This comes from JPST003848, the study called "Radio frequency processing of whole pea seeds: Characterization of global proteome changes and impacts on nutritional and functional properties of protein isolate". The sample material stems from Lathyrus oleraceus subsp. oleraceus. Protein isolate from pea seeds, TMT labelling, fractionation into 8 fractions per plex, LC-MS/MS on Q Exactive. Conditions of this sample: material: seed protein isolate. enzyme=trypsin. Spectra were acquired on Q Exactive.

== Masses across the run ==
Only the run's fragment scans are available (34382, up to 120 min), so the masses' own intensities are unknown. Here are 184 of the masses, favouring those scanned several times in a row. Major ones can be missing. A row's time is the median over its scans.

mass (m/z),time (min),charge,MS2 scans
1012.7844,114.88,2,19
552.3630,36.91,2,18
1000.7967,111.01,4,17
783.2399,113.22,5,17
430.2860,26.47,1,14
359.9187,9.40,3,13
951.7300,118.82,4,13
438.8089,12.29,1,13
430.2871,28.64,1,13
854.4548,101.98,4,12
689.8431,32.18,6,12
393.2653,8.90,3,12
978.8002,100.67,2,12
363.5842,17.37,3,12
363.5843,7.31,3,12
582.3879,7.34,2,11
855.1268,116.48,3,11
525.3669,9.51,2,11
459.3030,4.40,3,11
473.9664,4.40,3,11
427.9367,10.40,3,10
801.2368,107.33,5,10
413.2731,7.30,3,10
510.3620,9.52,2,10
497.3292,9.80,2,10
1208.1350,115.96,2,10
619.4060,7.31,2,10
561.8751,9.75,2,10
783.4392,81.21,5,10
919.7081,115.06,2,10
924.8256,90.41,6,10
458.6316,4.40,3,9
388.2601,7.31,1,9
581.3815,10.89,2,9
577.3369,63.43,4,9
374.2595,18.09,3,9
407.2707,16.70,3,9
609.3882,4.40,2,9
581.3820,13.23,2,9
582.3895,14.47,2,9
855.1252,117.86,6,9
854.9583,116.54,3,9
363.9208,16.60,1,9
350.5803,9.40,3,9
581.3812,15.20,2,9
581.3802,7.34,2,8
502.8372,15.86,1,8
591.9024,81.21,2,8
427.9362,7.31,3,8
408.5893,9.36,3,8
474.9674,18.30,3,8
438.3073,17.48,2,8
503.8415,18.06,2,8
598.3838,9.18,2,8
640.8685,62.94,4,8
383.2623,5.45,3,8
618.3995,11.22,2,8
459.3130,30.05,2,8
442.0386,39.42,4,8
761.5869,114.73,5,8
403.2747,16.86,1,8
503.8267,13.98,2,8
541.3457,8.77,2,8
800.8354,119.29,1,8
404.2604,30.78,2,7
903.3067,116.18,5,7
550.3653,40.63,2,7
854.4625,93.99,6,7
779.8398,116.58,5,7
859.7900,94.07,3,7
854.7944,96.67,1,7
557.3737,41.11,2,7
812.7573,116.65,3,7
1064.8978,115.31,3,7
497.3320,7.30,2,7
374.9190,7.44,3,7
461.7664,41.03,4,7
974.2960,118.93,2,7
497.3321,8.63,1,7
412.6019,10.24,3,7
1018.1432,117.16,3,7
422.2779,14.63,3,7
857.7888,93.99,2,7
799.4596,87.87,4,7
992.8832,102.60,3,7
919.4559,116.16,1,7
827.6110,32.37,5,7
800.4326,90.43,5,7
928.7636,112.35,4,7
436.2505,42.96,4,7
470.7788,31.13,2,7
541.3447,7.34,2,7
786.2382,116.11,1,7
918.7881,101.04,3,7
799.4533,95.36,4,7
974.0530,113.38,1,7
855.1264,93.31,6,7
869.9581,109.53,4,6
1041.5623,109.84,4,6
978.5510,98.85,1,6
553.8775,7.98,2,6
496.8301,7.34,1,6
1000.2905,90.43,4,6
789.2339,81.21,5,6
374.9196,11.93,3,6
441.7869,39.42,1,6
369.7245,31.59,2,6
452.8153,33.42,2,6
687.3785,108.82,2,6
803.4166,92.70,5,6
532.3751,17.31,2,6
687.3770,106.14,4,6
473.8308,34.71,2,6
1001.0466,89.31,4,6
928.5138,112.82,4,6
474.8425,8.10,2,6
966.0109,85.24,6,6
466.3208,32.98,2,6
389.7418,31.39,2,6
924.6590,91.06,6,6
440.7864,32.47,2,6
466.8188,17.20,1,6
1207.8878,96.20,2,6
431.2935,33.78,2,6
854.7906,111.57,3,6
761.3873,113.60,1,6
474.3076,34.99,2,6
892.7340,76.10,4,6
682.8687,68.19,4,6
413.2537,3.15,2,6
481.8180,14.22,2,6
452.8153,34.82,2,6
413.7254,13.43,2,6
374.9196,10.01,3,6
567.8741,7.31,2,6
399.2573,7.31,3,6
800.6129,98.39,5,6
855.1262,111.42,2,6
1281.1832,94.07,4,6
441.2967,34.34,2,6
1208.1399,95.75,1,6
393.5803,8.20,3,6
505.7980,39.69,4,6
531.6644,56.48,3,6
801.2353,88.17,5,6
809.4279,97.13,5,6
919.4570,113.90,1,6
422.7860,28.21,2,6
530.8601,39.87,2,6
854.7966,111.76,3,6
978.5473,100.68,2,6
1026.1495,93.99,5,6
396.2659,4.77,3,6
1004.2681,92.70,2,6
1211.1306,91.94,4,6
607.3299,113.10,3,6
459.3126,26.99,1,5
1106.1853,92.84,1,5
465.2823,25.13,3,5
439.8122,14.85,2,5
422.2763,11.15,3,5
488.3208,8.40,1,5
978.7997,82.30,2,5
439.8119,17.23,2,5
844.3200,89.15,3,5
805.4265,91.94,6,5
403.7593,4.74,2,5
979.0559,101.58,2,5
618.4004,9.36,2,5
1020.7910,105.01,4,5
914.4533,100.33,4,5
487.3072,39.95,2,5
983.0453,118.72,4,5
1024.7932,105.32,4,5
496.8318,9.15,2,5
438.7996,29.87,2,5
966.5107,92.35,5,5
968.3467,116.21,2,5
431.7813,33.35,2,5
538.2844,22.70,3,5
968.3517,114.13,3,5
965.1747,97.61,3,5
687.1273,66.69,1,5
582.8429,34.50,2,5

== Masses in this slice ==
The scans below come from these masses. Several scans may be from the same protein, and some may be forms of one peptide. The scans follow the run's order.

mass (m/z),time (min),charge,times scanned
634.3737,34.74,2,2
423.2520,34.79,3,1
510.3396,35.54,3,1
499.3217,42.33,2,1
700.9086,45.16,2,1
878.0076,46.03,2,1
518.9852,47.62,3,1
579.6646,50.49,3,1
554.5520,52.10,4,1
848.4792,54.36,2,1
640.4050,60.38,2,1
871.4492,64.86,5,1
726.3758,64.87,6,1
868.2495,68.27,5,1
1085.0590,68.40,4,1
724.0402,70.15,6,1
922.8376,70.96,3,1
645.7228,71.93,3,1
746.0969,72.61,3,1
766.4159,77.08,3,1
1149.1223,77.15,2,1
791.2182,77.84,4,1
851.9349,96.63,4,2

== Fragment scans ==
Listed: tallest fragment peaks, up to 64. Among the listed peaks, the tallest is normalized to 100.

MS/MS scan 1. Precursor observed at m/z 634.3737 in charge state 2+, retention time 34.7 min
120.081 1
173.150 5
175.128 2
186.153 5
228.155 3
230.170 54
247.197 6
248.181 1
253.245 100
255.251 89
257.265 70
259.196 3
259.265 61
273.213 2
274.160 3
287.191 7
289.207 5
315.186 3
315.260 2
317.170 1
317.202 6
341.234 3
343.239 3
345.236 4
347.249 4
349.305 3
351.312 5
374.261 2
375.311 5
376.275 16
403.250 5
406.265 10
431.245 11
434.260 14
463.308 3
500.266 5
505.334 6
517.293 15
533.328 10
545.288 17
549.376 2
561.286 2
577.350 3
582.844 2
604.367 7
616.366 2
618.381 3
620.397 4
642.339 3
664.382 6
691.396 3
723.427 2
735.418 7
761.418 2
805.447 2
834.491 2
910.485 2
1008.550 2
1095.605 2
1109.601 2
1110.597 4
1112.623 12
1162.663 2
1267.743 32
Fragment matches: immonium F 120.081 | cleaved tag 230.170 | a1 259.196 | b1 287.191 | y1 376.275 | a2 406.265 | b2 434.260 | y2 463.308 | a3 505.334 | b3 533.328 | y3 577.350 | b4 604.367 | y4 664.382 | b5 691.396 | y5 735.418 | b6 805.447 | y6 834.491 | precursor 1267.743
Interpretation: [TMT6plex]-GFVASNSK[TMT6plex], probability 0.90

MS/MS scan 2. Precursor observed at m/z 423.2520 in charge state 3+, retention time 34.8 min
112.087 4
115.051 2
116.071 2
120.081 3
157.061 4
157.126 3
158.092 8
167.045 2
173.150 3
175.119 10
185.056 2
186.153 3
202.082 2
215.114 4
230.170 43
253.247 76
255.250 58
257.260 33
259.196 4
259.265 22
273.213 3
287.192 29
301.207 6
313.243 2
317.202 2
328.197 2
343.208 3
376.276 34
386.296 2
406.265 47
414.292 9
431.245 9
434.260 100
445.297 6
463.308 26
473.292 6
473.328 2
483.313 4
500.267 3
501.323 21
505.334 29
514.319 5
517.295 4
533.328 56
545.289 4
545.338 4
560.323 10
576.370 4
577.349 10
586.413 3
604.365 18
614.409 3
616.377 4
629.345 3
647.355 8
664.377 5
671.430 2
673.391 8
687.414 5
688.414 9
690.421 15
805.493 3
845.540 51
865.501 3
Same neutral mass as scan 1, in a different charge state and at about the same time. Recurring here: scan 1's b1, b2, b3, b4, y1, y2, y3 and y4.
Fragment matches: immonium F 120.081 | internal-SN 202.082 | cleaved tag 230.170 | a1 259.196 | b1 287.192 | y1 376.276 | a2 406.265 | b2 434.260 | y2-H2O 445.297 | y2 463.308 | a3 505.334 | b3 533.328 | y3-NH3 560.323 | a4 576.370 | y3 577.349 | b4 604.365 | y4-NH3 647.355 | y4 664.377 | b5-H2O 673.391
Interpretation: [TMT6plex]-GFVASNSK[TMT6plex], probability 0.99

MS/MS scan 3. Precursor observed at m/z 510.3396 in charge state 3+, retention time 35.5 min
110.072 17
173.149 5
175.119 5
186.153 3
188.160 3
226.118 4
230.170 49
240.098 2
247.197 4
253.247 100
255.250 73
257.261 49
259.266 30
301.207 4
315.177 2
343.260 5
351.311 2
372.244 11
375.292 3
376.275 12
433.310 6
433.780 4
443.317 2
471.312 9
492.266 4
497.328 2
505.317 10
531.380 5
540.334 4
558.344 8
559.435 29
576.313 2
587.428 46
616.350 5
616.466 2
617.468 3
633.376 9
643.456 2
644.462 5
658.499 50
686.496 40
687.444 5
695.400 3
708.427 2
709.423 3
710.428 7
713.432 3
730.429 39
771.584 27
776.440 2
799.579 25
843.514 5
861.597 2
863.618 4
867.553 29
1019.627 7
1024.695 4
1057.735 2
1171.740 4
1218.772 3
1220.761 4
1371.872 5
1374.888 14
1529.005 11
Fragment matches: cleaved tag 230.170 | y1 376.275 | y2 505.317 | a1 559.435 | b1 587.428 | y3-NH3 616.350 | y3 633.376 | a2 658.499 | b2 686.496 | y4 730.429 | a3 771.584 | b3 799.579 | y5 843.514 | b5 1024.695 | precursor 1529.005
Interpretation: [TMT6plex]-K[TMT6plex]VLPQEK[TMT6plex], probability 0.99

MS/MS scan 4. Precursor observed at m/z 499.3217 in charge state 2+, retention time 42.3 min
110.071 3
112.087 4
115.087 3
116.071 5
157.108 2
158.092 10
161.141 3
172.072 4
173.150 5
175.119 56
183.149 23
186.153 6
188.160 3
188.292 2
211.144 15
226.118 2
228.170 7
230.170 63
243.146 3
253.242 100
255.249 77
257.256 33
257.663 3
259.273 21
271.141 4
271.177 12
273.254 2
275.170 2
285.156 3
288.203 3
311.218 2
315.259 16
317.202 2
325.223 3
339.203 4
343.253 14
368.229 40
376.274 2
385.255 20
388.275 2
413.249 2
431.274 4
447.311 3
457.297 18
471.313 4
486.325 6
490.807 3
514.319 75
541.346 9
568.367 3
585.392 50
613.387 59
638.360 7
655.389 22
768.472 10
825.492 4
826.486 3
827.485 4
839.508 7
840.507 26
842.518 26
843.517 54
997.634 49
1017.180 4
Fragment matches: immonium R-NH3 112.087 | y1-H2O 157.108 | y1-NH3 158.092 | y1 175.119 | cleaved tag 230.170 | internal-NGV 271.141 | y5++ 271.177 | y2 288.203 | a1 315.259 | b1 343.253 | y3-NH3 368.229 | y3 385.255 | b2 457.297 | a3 486.325 | precursor-NH3++ 490.807 | b3 514.319 | y5 541.346 | a4 585.392 | b4 613.387 | y6-NH3 638.360 | y6 655.389 | precursor 997.634
Interpretation: [TMT6plex]-INGVPLR, probability 0.99

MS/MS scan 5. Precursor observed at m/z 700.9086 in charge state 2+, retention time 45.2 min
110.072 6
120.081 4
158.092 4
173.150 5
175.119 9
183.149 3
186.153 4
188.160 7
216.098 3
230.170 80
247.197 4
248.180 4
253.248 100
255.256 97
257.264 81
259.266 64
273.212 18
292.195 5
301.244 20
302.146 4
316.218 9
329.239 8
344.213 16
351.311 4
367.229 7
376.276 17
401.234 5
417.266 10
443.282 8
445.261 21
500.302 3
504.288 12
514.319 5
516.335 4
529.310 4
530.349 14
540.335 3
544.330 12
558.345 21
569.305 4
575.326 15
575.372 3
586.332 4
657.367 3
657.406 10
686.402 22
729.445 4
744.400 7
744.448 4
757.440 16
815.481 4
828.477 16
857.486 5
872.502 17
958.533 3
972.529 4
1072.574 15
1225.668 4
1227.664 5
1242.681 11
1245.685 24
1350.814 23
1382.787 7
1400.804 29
Fragment matches: y1-NH3 158.092 | y1 175.119 | cleaved tag 230.170 | a1 301.244 | y3-NH3 302.146 | b1 329.239 | b2 443.282 | a3 516.335 | y5 529.310 | b3 544.330 | y6-NH3 569.305 | y6 586.332 | y7 657.367 | y8 744.400 | b5 744.448 | b6 815.481 | y9 857.486 | b7 872.502 | y10 958.533 | y11 1072.574 | precursor 1400.804
Interpretation: [TMT6plex]-VNTISAGPLGSR, probability 0.99

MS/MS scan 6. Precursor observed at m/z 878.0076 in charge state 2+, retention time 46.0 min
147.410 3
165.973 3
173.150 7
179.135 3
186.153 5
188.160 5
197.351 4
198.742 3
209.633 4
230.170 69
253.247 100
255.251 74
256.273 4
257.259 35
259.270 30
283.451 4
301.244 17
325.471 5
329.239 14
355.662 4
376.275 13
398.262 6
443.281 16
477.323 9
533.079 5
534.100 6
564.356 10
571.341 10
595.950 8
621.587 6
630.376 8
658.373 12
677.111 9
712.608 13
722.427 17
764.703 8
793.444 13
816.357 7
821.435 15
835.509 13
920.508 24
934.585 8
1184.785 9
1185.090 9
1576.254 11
Fragment matches: cleaved tag 230.170 | a1 301.244 | b1 329.239 | y1 376.275 | b2 443.281 | y2 477.323 | y3 564.356 | b3 571.341 | a4 630.376 | b4 658.373 | y5 722.427 | a5 793.444 | b5 821.435 | y6 835.509 | b6 920.508 | y7 934.585
Interpretation: [TMT6plex]-VNQSYVIGTSTK[TMT6plex], probability 0.99

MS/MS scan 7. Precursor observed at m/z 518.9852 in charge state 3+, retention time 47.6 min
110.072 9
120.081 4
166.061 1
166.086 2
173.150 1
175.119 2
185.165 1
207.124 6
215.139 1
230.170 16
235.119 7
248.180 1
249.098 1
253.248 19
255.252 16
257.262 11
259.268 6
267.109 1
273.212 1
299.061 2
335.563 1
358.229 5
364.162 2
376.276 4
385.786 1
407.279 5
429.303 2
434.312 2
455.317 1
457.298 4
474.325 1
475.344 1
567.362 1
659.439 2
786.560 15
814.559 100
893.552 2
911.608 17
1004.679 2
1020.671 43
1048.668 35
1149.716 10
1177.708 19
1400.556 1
Fragment matches: immonium H 110.072 | immonium F 120.081 | y1 166.086 | internal-PH-CO 207.124 | cleaved tag 230.170 | internal-PH 235.119 | internal-HE-H2O 249.098 | internal-HE 267.109 | a1 273.212 | b2 358.229 | internal-PHE 364.162 | a3 429.303 | internal-K[TMT6plex]P 455.317 | b3 457.298 | a4 786.560 | b4 814.559 | b5 911.608 | a6 1020.671 | b6 1048.668 | a7 1149.716 | b7 1177.708
Interpretation: [TMT6plex]-AGVK[TMT6plex]PHELVF, probability 0.99

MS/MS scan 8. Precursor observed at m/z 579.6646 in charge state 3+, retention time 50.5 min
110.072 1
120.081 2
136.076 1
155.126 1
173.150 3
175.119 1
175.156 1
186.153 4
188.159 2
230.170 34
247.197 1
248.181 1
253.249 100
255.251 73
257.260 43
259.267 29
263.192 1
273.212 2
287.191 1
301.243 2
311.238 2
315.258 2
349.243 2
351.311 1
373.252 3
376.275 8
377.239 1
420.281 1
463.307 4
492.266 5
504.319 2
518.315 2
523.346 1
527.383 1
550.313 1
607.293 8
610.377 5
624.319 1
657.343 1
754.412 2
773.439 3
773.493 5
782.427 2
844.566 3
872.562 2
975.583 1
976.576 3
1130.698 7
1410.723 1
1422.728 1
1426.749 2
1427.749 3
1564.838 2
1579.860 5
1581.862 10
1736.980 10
Fragment matches: immonium F 120.081 | immonium Y 136.076 | cleaved tag 230.170 | a1 349.243 | y1 376.275 | b1 377.239 | y2 463.307 | b2 492.266 | b3 607.293 | y3 610.377 | y4 773.439 | y5 1130.698 | precursor 1736.980
Interpretation: [TMT6plex]-FDDK[TMT6plex]YFSK[TMT6plex], probability 0.90

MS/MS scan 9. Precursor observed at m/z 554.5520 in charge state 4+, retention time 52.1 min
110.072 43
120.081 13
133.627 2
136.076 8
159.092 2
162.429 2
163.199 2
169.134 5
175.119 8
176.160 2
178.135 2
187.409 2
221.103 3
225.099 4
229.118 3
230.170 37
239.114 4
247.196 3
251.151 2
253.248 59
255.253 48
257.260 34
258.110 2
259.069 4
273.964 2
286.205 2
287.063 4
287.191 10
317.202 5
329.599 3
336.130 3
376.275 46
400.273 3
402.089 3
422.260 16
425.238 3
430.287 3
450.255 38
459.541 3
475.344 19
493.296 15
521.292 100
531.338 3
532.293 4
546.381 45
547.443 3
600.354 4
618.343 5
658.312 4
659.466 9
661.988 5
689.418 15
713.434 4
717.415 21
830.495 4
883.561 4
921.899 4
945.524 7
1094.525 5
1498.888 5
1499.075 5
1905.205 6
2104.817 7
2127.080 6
Fragment matches: immonium H 110.072 | immonium Y 136.076 | internal-HT-H2O 221.103 | internal-SH 225.099 | internal-LD 229.118 | cleaved tag 230.170 | internal-HT 239.114 | internal-HI 251.151 | internal-C[+45.9877]H-CO 259.069 | internal-C[+45.9877]H 287.063 | b1 287.191 | y1 376.275 | internal-DC[+45.9877]H 402.089 | a2 422.260 | internal-PVLD 425.238 | b2 450.255 | y2 475.344 | a3 493.296 | b3 521.292 | y3 546.381 | b4 618.343 | y4 659.466 | a5 689.418 | b5 717.415 | b6 830.495 | y6 883.561 | b7 945.524 | b8 1094.525
Interpretation: [+229.1629]-GYAPVLDC[+45.9877]HTSHIAVK[+229.1629], probability 0.90

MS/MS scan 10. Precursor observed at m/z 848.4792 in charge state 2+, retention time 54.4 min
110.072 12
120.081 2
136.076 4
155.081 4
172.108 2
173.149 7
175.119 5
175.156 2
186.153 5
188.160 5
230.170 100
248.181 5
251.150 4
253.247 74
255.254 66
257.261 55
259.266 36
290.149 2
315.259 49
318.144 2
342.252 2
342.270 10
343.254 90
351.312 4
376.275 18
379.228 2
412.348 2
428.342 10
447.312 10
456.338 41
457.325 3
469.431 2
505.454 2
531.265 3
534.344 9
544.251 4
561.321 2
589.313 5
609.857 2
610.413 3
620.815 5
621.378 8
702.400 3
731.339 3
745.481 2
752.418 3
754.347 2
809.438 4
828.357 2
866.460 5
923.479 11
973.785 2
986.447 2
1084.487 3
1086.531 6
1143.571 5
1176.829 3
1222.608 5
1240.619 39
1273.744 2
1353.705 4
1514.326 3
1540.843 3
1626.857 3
Fragment matches: immonium Y 136.076 | internal-PG 155.081 | cleaved tag 230.170 | a1 315.259 | internal-PGY 318.144 | b1 343.254 | y1 376.275 | a2 428.342 | y2 447.312 | b2 456.338 | y3 534.344 | b4 610.413 | y11++ 620.815 | y4 621.378 | y5 752.418 | y6 809.438 | y7 866.460 | y8 923.479 | y10 1143.571 | y11-H2O 1222.608 | y11 1240.619 | y12 1353.705
Interpretation: [TMT6plex]-IIPGYGGGMSSAK[TMT6plex], probability 0.99

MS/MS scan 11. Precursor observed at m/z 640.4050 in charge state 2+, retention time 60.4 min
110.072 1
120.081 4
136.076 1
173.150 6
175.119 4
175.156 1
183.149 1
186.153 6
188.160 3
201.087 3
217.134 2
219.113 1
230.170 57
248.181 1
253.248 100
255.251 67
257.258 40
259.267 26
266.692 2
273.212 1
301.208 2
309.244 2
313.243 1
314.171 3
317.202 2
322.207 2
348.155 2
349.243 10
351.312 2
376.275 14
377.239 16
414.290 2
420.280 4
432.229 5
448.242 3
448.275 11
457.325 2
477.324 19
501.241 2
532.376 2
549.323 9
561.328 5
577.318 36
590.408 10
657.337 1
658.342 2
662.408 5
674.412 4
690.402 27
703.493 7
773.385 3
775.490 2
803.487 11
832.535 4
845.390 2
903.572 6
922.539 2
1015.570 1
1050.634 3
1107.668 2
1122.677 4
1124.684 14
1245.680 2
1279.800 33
Fragment matches: immonium F 120.081 | cleaved tag 230.170 | internal-AEL 314.171 | a1 349.243 | y1 376.275 | b1 377.239 | a2 420.280 | b2 448.275 | y2 477.324 | a3 549.323 | b3 577.318 | y3 590.408 | a4 662.408 | b4 690.402 | y4 703.493 | a5 775.490 | b5 803.487 | y5 832.535 | y6 903.572 | precursor 1279.800
Interpretation: [TMT6plex]-FAELITK[TMT6plex], probability 0.50; else [TMT6plex]-FAELLTK[TMT6plex], probability 0.50
I/L variants: identical fragment masses.

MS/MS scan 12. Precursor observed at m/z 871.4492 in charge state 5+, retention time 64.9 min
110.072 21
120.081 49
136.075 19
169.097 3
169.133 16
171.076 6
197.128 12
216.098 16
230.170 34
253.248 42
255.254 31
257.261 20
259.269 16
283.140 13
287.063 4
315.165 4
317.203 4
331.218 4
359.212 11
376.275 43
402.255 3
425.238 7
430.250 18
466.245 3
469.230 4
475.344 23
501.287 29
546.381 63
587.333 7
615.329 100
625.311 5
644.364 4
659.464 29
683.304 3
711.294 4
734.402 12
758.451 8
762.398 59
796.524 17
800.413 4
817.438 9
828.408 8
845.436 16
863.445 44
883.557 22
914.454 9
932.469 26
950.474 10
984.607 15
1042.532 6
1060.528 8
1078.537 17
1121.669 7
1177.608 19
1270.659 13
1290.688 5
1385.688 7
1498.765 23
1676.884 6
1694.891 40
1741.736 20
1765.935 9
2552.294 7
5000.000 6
Against scan 9, this peptide measures about 2138.03 Da heavier. The peaks in common include that scan's y1, y2, y3, y4 and y6.
Fragment matches: immonium H 110.072 | immonium F 120.081 | immonium Y 136.075 | internal-AP 169.097 | internal-PV-CO 169.133 | internal-PV 197.128 | internal-SQ 216.098 | cleaved tag 230.170 | internal-PGQ 283.140 | internal-C[+45.9877]H 287.063 | internal-SQV 315.165 | a1 331.218 | b1 359.212 | y1 376.275 | a2 402.255 | internal-PVLD 425.238 | b2 430.250 | y2 475.344 | b3 501.287 | y3 546.381 | a4 587.333 | b4 615.329 | y4 659.464 | internal-PVLDC[+45.9877]H 711.294 | a5 734.402 | b5 762.398 | y5 796.524 | b6-H2O 845.436 | b6 863.445 | y6 883.557 | b7-H2O 932.469 | b7 950.474 | y7 984.607 | b17++ 1042.532 | b8-H2O 1060.528 | b8 1078.537 | y8 1121.669 | b9 1177.608 | y9 1270.659 | b10 1290.688 | y10 1385.688 | y11 1498.765 | y13-H2O 1676.884 | y13 1694.891 | y14 1765.935 | y22 2552.294
Interpretation: [+229.1629]-EAANFTSQVIIM[+15.9949]NHPGQIGNGYAPVLDC[+45.9877]HTSHIAVK[+229.1629], probability 0.90

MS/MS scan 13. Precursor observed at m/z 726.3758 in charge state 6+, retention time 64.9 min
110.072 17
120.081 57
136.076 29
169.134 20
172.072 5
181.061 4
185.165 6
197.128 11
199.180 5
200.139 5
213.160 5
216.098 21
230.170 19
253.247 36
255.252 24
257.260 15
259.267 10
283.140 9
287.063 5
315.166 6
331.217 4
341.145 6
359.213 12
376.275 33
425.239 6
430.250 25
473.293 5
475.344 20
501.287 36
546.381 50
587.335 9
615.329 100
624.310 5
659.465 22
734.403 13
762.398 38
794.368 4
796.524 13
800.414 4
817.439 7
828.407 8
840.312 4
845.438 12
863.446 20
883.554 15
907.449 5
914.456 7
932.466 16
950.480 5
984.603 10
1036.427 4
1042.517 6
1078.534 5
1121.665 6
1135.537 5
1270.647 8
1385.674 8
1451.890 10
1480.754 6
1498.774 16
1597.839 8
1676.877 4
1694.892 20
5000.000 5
Same neutral mass as scan 12, at another charge and at about the same time. The peaks in common include scan 12's y4, y5, y6, y7, y8, y10, y11 and y13.
Fragment matches: immonium H 110.072 | immonium F 120.081 | immonium Y 136.076 | internal-PV-CO 169.134 | internal-GN 172.072 | internal-VI-CO 185.165 | internal-PV 197.128 | internal-VI 213.160 | internal-SQ 216.098 | cleaved tag 230.170 | internal-PGQ 283.140 | internal-C[+45.9877]H 287.063 | internal-SQV 315.166 | a1 331.217 | b1 359.213 | y1 376.275 | internal-PVLD 425.239 | b2 430.250 | a3 473.293 | y2 475.344 | b3 501.287 | y3 546.381 | a4 587.335 | b4 615.329 | y4 659.465 | a5 734.403 | b5 762.398 | y5 796.524 | b6-H2O 845.438 | b6 863.446 | y6 883.554 | b7-H2O 932.466 | b7 950.480 | y7 984.603 | b17++ 1042.517 | b8 1078.534 | y8 1121.665 | y10 1385.674 | y11-H2O 1480.754 | y11 1498.774 | y12 1597.839 | y13-H2O 1676.877 | y13 1694.892
Interpretation: [+229.1629]-EAANFTSQVIIM[+15.9949]NHPGQIGNGYAPVLDC[+45.9877]HTSHIAVK[+229.1629], probability 0.90

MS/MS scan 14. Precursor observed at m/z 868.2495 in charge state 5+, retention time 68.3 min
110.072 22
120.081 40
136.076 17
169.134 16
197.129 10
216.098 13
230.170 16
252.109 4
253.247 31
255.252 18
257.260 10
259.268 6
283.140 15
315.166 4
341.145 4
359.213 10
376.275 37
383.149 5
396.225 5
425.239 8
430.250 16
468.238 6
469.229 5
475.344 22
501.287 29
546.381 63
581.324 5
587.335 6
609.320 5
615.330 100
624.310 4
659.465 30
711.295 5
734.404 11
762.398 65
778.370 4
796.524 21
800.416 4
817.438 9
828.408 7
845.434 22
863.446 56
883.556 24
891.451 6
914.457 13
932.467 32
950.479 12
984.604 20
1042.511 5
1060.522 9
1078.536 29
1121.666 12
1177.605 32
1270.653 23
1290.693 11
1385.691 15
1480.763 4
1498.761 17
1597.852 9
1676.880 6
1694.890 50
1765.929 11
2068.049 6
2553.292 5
Relative to scan 12, the neutral mass is about 16.00 Da lighter. The peaks in common include scan 12's y6, y7, y8, y9, y10, y11, y13 and y14.
Fragment matches: immonium H 110.072 | immonium F 120.081 | immonium Y 136.076 | internal-PV-CO 169.134 | internal-PV 197.129 | internal-SQ 216.098 | cleaved tag 230.170 | internal-NH 252.109 | internal-PGQ 283.140 | internal-SQV 315.166 | b1 359.213 | y1 376.275 | internal-MNH 383.149 | internal-PGQI 396.225 | internal-PVLD 425.239 | b2 430.250 | y2 475.344 | b3 501.287 | y3 546.381 | a4 587.335 | b4 615.330 | y4 659.465 | internal-PVLDC[+45.9877]H 711.295 | a5 734.404 | b5 762.398 | y5 796.524 | b6-H2O 845.434 | b6 863.446 | y6 883.556 | b7-H2O 932.467 | b7 950.479 | y7 984.604 | b8-H2O 1060.522 | b8 1078.536 | y8 1121.666 | b9 1177.605 | y9 1270.653 | b10 1290.693 | y10 1385.691 | y11-H2O 1480.763 | y11 1498.761 | y12 1597.852 | y13-H2O 1676.880 | y13 1694.890 | y14 1765.929 | b17 2068.049
Interpretation: [+229.1629]-EAANFTSQVIIMNHPGQIGNGYAPVLDC[+45.9877]HTSHIAVK[+229.1629], probability 0.90

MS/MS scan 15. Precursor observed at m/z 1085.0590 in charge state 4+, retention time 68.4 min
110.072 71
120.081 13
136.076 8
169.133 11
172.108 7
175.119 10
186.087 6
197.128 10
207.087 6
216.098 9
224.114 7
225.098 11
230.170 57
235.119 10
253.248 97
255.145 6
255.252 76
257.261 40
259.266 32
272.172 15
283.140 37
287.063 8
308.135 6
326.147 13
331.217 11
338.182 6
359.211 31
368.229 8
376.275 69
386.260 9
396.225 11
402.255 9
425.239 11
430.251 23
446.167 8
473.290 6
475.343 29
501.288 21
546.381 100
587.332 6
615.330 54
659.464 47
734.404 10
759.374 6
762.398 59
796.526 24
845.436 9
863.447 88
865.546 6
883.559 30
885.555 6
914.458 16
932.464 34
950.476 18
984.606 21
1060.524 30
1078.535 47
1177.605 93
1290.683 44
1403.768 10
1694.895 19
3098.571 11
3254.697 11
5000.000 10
Same neutral mass as scan 14, at another charge and at about the same time. The peaks in common include scan 14's y1, y2, y3, y4, y5, y6, y7 and y13.
Fragment matches: immonium H 110.072 | immonium F 120.081 | immonium Y 136.076 | internal-PV-CO 169.133 | internal-AN 186.087 | internal-PV 197.128 | internal-SH-H2O 207.087 | internal-SQ 216.098 | internal-SH 225.098 | cleaved tag 230.170 | internal-HP 235.119 | internal-PGQ 283.140 | internal-C[+45.9877]H 287.063 | internal-HTS-H2O 308.135 | internal-HTS 326.147 | a1 331.217 | internal-SHI 338.182 | b1 359.211 | y1 376.275 | internal-PGQI 396.225 | a2 402.255 | internal-PVLD 425.239 | b2 430.251 | a3 473.290 | y2 475.343 | b3 501.288 | y3 546.381 | a4 587.332 | b4 615.330 | y4 659.464 | a5 734.404 | b5 762.398 | y5 796.526 | b6-H2O 845.436 | b6 863.447 | y6-H2O 865.546 | y6 883.559 | b7-H2O 932.464 | b7 950.476 | y7 984.606 | b8-H2O 1060.524 | b8 1078.535 | b9 1177.605 | b10 1290.683 | b11 1403.768 | y13 1694.895
Interpretation: [+229.1629]-EAANFTSQVIIMNHPGQIGNGYAPVLDC[+45.9877]HTSHIAVK[+229.1629], probability 0.90

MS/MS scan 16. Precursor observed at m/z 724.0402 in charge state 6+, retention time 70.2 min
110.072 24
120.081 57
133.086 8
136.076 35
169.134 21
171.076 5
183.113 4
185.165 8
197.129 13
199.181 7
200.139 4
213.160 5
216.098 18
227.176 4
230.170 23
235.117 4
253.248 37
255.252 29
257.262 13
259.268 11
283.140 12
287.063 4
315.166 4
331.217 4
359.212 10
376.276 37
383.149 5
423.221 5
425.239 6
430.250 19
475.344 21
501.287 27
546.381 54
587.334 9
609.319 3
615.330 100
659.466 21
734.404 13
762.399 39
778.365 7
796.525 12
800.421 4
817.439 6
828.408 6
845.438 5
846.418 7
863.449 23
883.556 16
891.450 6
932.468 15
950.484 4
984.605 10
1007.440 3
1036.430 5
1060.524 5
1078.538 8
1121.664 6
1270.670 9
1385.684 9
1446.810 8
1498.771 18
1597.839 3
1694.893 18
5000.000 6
Compared with scan 9, the neutral mass is about 2124.02 Da heavier. The peaks in common include scan 9's y1, y2, y3, y4 and y6.
Fragment matches: immonium H 110.072 | immonium F 120.081 | immonium Y 136.076 | cleaved tag 230.170 | internal-PGQ 283.140 | internal-SQV 315.166 | y1 376.276 | internal-PVLD 425.239 | y2 475.344 | y3 546.381 | y4 659.466 | y5 796.525 | y6 883.556 | y7 984.605 | y8 1121.664 | y9 1270.670 | y10 1385.684 | y11 1498.771 | y12 1597.839 | y13 1694.893
Interpretation: [+229.1629]-DAANFTSQVIIM[+15.9949]NHPGQIGNGYAPVLDC[+45.9877]HTSHIAVK[+229.1629], probability 0.90

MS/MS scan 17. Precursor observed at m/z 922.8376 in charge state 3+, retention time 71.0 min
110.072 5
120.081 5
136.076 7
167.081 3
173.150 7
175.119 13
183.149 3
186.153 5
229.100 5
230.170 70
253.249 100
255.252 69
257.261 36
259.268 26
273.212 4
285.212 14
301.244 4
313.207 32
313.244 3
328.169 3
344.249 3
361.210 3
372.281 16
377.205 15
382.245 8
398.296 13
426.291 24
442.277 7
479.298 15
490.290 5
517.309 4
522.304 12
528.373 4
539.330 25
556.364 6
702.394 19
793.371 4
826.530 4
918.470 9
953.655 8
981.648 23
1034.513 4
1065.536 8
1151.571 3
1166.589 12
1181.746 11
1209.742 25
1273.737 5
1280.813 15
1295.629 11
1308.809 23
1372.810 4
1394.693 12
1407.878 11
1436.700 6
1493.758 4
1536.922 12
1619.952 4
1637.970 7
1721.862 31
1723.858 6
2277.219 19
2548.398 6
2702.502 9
Fragment matches: immonium F 120.081 | immonium Y 136.076 | y1 175.119 | cleaved tag 230.170 | internal-PMV 328.169 | b1 377.205 | b2-CH4SO 426.291 | y4 442.277 | b2 490.290 | y5-NH3 522.304 | y5 539.330 | internal-PTK[TMT6plex] 556.364 | y6 702.394 | y8 918.470 | b5-CH4SO 981.648 | y9 1065.536 | y10 1166.589 | b7-CH4SO 1209.742 | b7 1273.737 | y11 1295.629 | b8-CH4SO 1308.809 | b8 1372.810 | y12 1394.693 | b9-CH4SO 1407.878 | y13 1493.758 | b10-CH4SO 1536.922 | b11-CH4SO 1637.970 | y15 1721.862 | y18 2277.219
Interpretation: [TMT6plex]-M[Oxidation]IPTK[TMT6plex]PMVVETFSEYPPLGR, probability 0.99

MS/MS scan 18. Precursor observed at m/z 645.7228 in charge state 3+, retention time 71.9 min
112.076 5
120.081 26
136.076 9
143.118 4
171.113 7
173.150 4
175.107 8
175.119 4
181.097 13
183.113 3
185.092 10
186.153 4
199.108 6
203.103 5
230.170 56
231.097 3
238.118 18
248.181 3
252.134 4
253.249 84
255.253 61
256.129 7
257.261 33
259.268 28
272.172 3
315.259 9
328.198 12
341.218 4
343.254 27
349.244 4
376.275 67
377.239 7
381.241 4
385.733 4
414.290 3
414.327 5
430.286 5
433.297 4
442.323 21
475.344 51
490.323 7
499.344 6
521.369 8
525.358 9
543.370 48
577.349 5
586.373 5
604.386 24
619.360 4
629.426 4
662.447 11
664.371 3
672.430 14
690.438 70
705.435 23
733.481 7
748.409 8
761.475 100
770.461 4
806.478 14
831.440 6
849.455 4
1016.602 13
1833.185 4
Fragment matches: immonium F 120.081 | internal-GL-CO 143.118 | internal-GL 171.113 | internal-TT-CO 175.107 | internal-PT-H2O 181.097 | internal-TT-H2O 185.092 | internal-PT 199.108 | internal-TT 203.103 | cleaved tag 230.170 | internal-TE 231.097 | internal-PTG-H2O 238.118 | internal-PTG 256.129 | a1 315.259 | b1 343.254 | y1 376.275 | a2 414.327 | b2 442.323 | y2 475.344 | b3-H2O 525.358 | b3 543.370 | y3-H2O 586.373 | y3 604.386 | a4 662.447 | b4-H2O 672.430 | b4 690.438 | y4 705.435 | a5 733.481 | b5 761.475 | y5 806.478 | b8 1016.602
Interpretation: [TMT6plex]-LVTFAPTGLTTEVK[TMT6plex], probability 0.99

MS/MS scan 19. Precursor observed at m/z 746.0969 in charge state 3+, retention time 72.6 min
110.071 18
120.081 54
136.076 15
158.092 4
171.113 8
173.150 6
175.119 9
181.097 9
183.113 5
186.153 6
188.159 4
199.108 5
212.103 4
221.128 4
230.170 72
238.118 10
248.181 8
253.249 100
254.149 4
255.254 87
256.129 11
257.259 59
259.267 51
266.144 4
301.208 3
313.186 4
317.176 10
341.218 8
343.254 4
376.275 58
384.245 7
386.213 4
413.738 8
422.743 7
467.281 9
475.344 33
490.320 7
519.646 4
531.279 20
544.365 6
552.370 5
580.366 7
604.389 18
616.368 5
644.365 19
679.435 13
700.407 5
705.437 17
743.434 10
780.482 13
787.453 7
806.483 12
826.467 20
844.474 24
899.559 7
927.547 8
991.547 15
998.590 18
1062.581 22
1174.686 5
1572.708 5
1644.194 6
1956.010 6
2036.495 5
Compared with scan 18, this peptide measures about 301.12 Da heavier. The peaks in common include scan 18's y1, y2, y3, y4 and y5. Moved by the same mass: that scan's b1 to 644.365 (b4 here), b2 to 743.434 (b5 here), b3 to 844.474 (b6 here), b4 to 991.547 (b7 here), b5 to 1062.581 (b8 here).
Fragment matches: immonium F 120.081 | cleaved tag 230.170 | internal-PTG-H2O 238.118 | internal-PTG 256.129 | y1 376.275 | b2 384.245 | b3-CH4SO 467.281 | y2 475.344 | b3 531.279 | b4-CH4SO 580.366 | y3 604.389 | a4 616.368 | b4 644.365 | b5-CH4SO 679.435 | y4 705.437 | b5 743.434 | b6-CH4SO 780.482 | y5 806.483 | b6-H2O 826.467 | b6 844.474 | b7-CH4SO 927.547 | b7 991.547 | b8-CH4SO 998.590 | b8 1062.581 | y9 1174.686
Interpretation: [TMT6plex]-PGM[Oxidation]LVTFAPTGLTTEVK[TMT6plex], probability 0.85; else [TMT6plex]-P[Oxidation]GMLVTFAPTGLTTEVK[TMT6plex], probability 0.15
Localization is not certain.

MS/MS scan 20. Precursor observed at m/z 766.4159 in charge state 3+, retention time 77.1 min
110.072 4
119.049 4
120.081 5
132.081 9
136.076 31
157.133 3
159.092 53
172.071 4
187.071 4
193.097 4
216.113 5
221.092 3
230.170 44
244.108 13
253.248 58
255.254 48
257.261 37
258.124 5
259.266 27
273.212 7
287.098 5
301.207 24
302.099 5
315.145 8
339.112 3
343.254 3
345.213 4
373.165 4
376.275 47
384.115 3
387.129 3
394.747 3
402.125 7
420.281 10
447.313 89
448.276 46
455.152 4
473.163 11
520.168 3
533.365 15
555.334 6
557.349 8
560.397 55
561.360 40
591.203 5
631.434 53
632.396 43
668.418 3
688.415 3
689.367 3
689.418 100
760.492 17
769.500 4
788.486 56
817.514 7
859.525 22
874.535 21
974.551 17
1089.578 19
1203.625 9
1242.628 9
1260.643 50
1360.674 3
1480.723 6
Fragment matches: immonium F 120.081 | immonium Y 136.076 | immonium W 159.092 | internal-NG 172.071 | internal-AD 187.071 | internal-GY-CO 193.097 | internal-GW-CO 216.113 | internal-GY 221.092 | cleaved tag 230.170 | internal-GW 244.108 | internal-WA 258.124 | a1 273.212 | internal-DNG 287.098 | b1 301.207 | internal-ADD 302.099 | internal-GWA 315.145 | y1 376.275 | internal-DDNG 402.125 | a2 420.281 | y2 447.313 | b2 448.276 | a3 533.365 | y3 560.397 | b3 561.360 | y4 631.434 | b4 632.396 | b5 689.418 | a6 760.492 | b6 788.486 | y5 817.514 | b7 859.525 | y6 874.535 | b8 974.551 | b9 1089.578 | b10 1203.625 | b11-H2O 1242.628 | b11 1260.643 | b13 1480.723
Interpretation: [TMT6plex]-AFIAGVADDNGYGWAIAK[TMT6plex], probability 0.99

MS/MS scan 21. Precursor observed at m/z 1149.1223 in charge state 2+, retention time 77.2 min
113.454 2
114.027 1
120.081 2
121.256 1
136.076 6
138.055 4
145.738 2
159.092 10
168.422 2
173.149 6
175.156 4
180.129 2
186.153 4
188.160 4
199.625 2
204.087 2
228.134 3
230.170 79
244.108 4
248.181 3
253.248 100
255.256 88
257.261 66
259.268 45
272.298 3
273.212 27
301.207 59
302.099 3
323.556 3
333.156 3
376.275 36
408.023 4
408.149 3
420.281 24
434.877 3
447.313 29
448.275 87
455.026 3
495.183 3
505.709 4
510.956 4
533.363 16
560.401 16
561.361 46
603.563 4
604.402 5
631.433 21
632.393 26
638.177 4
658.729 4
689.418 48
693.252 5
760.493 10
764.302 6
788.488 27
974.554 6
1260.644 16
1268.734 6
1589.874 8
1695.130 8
The same neutral mass as scan 20, in a different charge state and at about the same time. Shared peaks include scan 20's b5, b6, b8, b11, y1, y2, y3 and y4.
Fragment matches: immonium F 120.081 | immonium Y 136.076 | immonium W 159.092 | internal-AGV 228.134 | cleaved tag 230.170 | internal-GW 244.108 | a1 273.212 | b1 301.207 | internal-ADD 302.099 | y1 376.275 | a2 420.281 | y2 447.313 | b2 448.275 | a3 533.363 | y3 560.401 | b3 561.361 | a4 604.402 | y4 631.433 | b4 632.393 | b5 689.418 | a6 760.493 | b6 788.488 | b8 974.554 | b11 1260.644
Interpretation: [TMT6plex]-AFIAGVADDNGYGWAIAK[TMT6plex], probability 0.99

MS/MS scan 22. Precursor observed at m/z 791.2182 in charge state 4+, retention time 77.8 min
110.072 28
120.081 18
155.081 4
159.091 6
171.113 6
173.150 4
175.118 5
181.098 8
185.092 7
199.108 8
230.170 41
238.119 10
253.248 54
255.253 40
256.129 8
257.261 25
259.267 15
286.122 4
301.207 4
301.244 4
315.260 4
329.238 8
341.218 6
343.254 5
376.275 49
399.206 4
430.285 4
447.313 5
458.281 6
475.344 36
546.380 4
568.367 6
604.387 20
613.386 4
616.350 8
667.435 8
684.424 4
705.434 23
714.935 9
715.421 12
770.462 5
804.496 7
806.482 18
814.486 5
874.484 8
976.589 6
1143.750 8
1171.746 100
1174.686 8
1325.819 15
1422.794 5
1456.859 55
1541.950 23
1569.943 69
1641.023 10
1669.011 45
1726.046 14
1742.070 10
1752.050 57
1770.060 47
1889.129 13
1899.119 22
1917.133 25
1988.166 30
Against scan 18, the neutral mass is about 1226.70 Da heavier. Recurring here: scan 18's y1, y2, y3, y4 and y5. Moved by the same mass: scan 18's b1 to 1569.943 (b11 here), b2 to 1669.011 (b12 here), b3 to 1770.060 (b13 here), b4 to 1917.133 (b14 here), b5 to 1988.166 (b15 here).
Fragment matches: immonium F 120.081 | internal-PG 155.081 | internal-GL 171.113 | internal-PT-H2O 181.098 | internal-PT 199.108 | cleaved tag 230.170 | internal-PTG-H2O 238.119 | internal-PTG 256.129 | internal-PGM 286.122 | a1 301.244 | b1 329.238 | y1 376.275 | internal-PGML 399.206 | a2 430.285 | b2 458.281 | y2 475.344 | y3 604.387 | b4 616.350 | y4 705.434 | b5 715.421 | y5 806.482 | b6 814.486 | y7 976.589 | a7 1143.750 | b7 1171.746 | y9 1174.686 | b9 1325.819 | b10 1456.859 | a11 1541.950 | b11 1569.943 | a12 1641.023 | b12 1669.011 | a13 1742.070 | b13-H2O 1752.050 | b13 1770.060 | a14 1889.129 | b14-H2O 1899.119 | b14 1917.133 | b15 1988.166
Interpretation: [TMT6plex]-VETGVVK[TMT6plex]PGMLVTFAPTGLTTEVK[TMT6plex], probability 0.99

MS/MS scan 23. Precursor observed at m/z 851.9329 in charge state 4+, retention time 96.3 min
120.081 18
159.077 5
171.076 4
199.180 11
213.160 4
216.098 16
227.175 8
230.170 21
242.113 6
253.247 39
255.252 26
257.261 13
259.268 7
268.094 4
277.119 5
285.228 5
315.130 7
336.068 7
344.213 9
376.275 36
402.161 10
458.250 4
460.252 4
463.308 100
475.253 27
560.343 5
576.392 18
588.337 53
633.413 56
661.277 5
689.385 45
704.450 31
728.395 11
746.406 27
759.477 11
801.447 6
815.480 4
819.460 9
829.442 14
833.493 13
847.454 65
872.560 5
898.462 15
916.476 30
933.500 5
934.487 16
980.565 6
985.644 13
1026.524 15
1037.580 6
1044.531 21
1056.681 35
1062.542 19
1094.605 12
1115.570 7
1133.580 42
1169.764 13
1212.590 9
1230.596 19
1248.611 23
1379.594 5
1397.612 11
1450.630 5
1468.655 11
Fragment matches: immonium F 120.081 | internal-TG 159.077 | internal-LI-CO 199.180 | internal-VL 213.160 | internal-SQ 216.098 | internal-LI 227.175 | cleaved tag 230.170 | internal-FE 277.119 | internal-QAD 315.130 | internal-ADC[+45.9877] 336.068 | b1 344.213 | y1 376.275 | internal-SQAD 402.161 | y2 463.308 | b2 475.253 | a3 560.343 | y3 576.392 | b3 588.337 | y4 633.413 | b4 689.385 | y5 704.450 | b5-H2O 728.395 | b5 746.406 | y6-H2O 815.480 | a6 819.460 | b6-H2O 829.442 | y6 833.493 | b6 847.454 | b7-H2O 916.476 | b7 934.487 | y7 980.565 | y8 1037.580 | b8-H2O 1044.531 | b8 1062.542 | y9 1094.605 | b9-H2O 1115.570 | b9 1133.580 | b10-H2O 1230.596 | b10 1248.611 | b11-H2O 1379.594 | b11 1397.612 | b12-H2O 1450.630 | b12 1468.655
Interpretation: [+229.1629]-NMITGTSQADC[+45.9877]AVLIIDSTTGGFEAGISK[+229.1629], probability 0.90

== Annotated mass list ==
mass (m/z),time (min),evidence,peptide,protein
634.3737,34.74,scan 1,[TMT6plex]-GFVASNSK[TMT6plex],a variant or close relative of Elongation factor 1-alpha (Q41011)
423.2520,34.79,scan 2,[TMT6plex]-GFVASNSK[TMT6plex],a variant or close relative of Elongation factor 1-alpha (Q41011)
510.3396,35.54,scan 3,[TMT6plex]-K[TMT6plex]VLPQEK[TMT6plex],a variant or close relative of 60S ribosomal protein L6 (A0A9D4WR70)
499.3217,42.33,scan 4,[TMT6plex]-INGVPLR,60S ribosomal protein L6 (A0A9D4WR70)
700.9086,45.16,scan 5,[TMT6plex]-VNTISAGPLGSR,"a variant or close relative of Enoyl-[acyl-carrier-protein] reductase [NADH], chloroplastic (A0A9D4VSL7)"
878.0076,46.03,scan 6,[TMT6plex]-VNQSYVIGTSTK[TMT6plex],60S ribosomal protein L6 (A0A9D4WR70)
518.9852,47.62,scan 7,[TMT6plex]-AGVK[TMT6plex]PHELVF,60S ribosomal protein L6 (A0A9D4WR70)
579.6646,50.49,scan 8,[TMT6plex]-FDDK[TMT6plex]YFSK[TMT6plex],60S ribosomal protein L6 (A0A9D4WR70)
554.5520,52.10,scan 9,[+229.1629]-GYAPVLDC[+45.9877]HTSHIAVK[+229.1629],Elongation factor 1-alpha (Q41011)
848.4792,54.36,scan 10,[TMT6plex]-IIPGYGGGMSSAK[TMT6plex],"Enoyl-[acyl-carrier-protein] reductase [NADH], chloroplastic (A0A9D4VSL7)"
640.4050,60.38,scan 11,[TMT6plex]-FAELITK[TMT6plex] (I or L uncertain),Elongation factor 1-alpha (Q41011)
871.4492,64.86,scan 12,[+229.1629]-EAANFTSQVIIM[+15.9949]NHPGQIGNGYAPVLDC[+45.9877]HTSHIAVK[+229.1629],a variant or close relative of Elongation factor 1-alpha (Q41011)
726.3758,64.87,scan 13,[+229.1629]-EAANFTSQVIIM[+15.9949]NHPGQIGNGYAPVLDC[+45.9877]HTSHIAVK[+229.1629],a variant or close relative of Elongation factor 1-alpha (Q41011)
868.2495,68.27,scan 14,[+229.1629]-EAANFTSQVIIMNHPGQIGNGYAPVLDC[+45.9877]HTSHIAVK[+229.1629],a variant or close relative of Elongation factor 1-alpha (Q41011)
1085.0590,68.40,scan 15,[+229.1629]-EAANFTSQVIIMNHPGQIGNGYAPVLDC[+45.9877]HTSHIAVK[+229.1629],a variant or close relative of Elongation factor 1-alpha (Q41011)
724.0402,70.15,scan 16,[+229.1629]-DAANFTSQVIIM[+15.9949]NHPGQIGNGYAPVLDC[+45.9877]HTSHIAVK[+229.1629],Elongation factor 1-alpha (Q41011)
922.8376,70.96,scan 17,[TMT6plex]-M[Oxidation]IPTK[TMT6plex]PMVVETFSEYPPLGR,a variant or close relative of Elongation factor 1-alpha (Q41011)
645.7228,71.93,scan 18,[TMT6plex]-LVTFAPTGLTTEVK[TMT6plex],Elongation factor 1-alpha (Q41011)
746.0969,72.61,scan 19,[TMT6plex]-PGM[Oxidation]LVTFAPTGLTTEVK[TMT6plex] (site uncertain),Elongation factor 1-alpha (Q41011)
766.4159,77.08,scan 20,[TMT6plex]-AFIAGVADDNGYGWAIAK[TMT6plex],"Enoyl-[acyl-carrier-protein] reductase [NADH], chloroplastic (A0A9D4VSL7)"
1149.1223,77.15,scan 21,[TMT6plex]-AFIAGVADDNGYGWAIAK[TMT6plex],"Enoyl-[acyl-carrier-protein] reductase [NADH], chloroplastic (A0A9D4VSL7)"
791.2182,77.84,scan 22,[TMT6plex]-VETGVVK[TMT6plex]PGMLVTFAPTGLTTEVK[TMT6plex],Elongation factor 1-alpha (Q41011)
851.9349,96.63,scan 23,[+229.1629]-NMITGTSQADC[+45.9877]AVLIIDSTTGGFEAGISK[+229.1629],Elongation factor 1-alpha (Q41011)

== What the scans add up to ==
- Scans 1, 2, 9, 11, 12, 13, 14, 15, 16, 17, 18, 19, 22 and 23: 10 peptides of Elongation factor 1-alpha (Q41011) or of its close relatives.
- Scans 3, 4, 6, 7 and 8: 5 peptides of 60S ribosomal protein L6 (KIW84_052090, A0A9D4WR70) or of its close relatives.
- Scans 5, 10, 20 and 21: 3 peptides of Enoyl-[acyl-carrier-protein] reductase [NADH], chloroplastic (KIW84_074015, A0A9D4VSL7) or of its close relatives.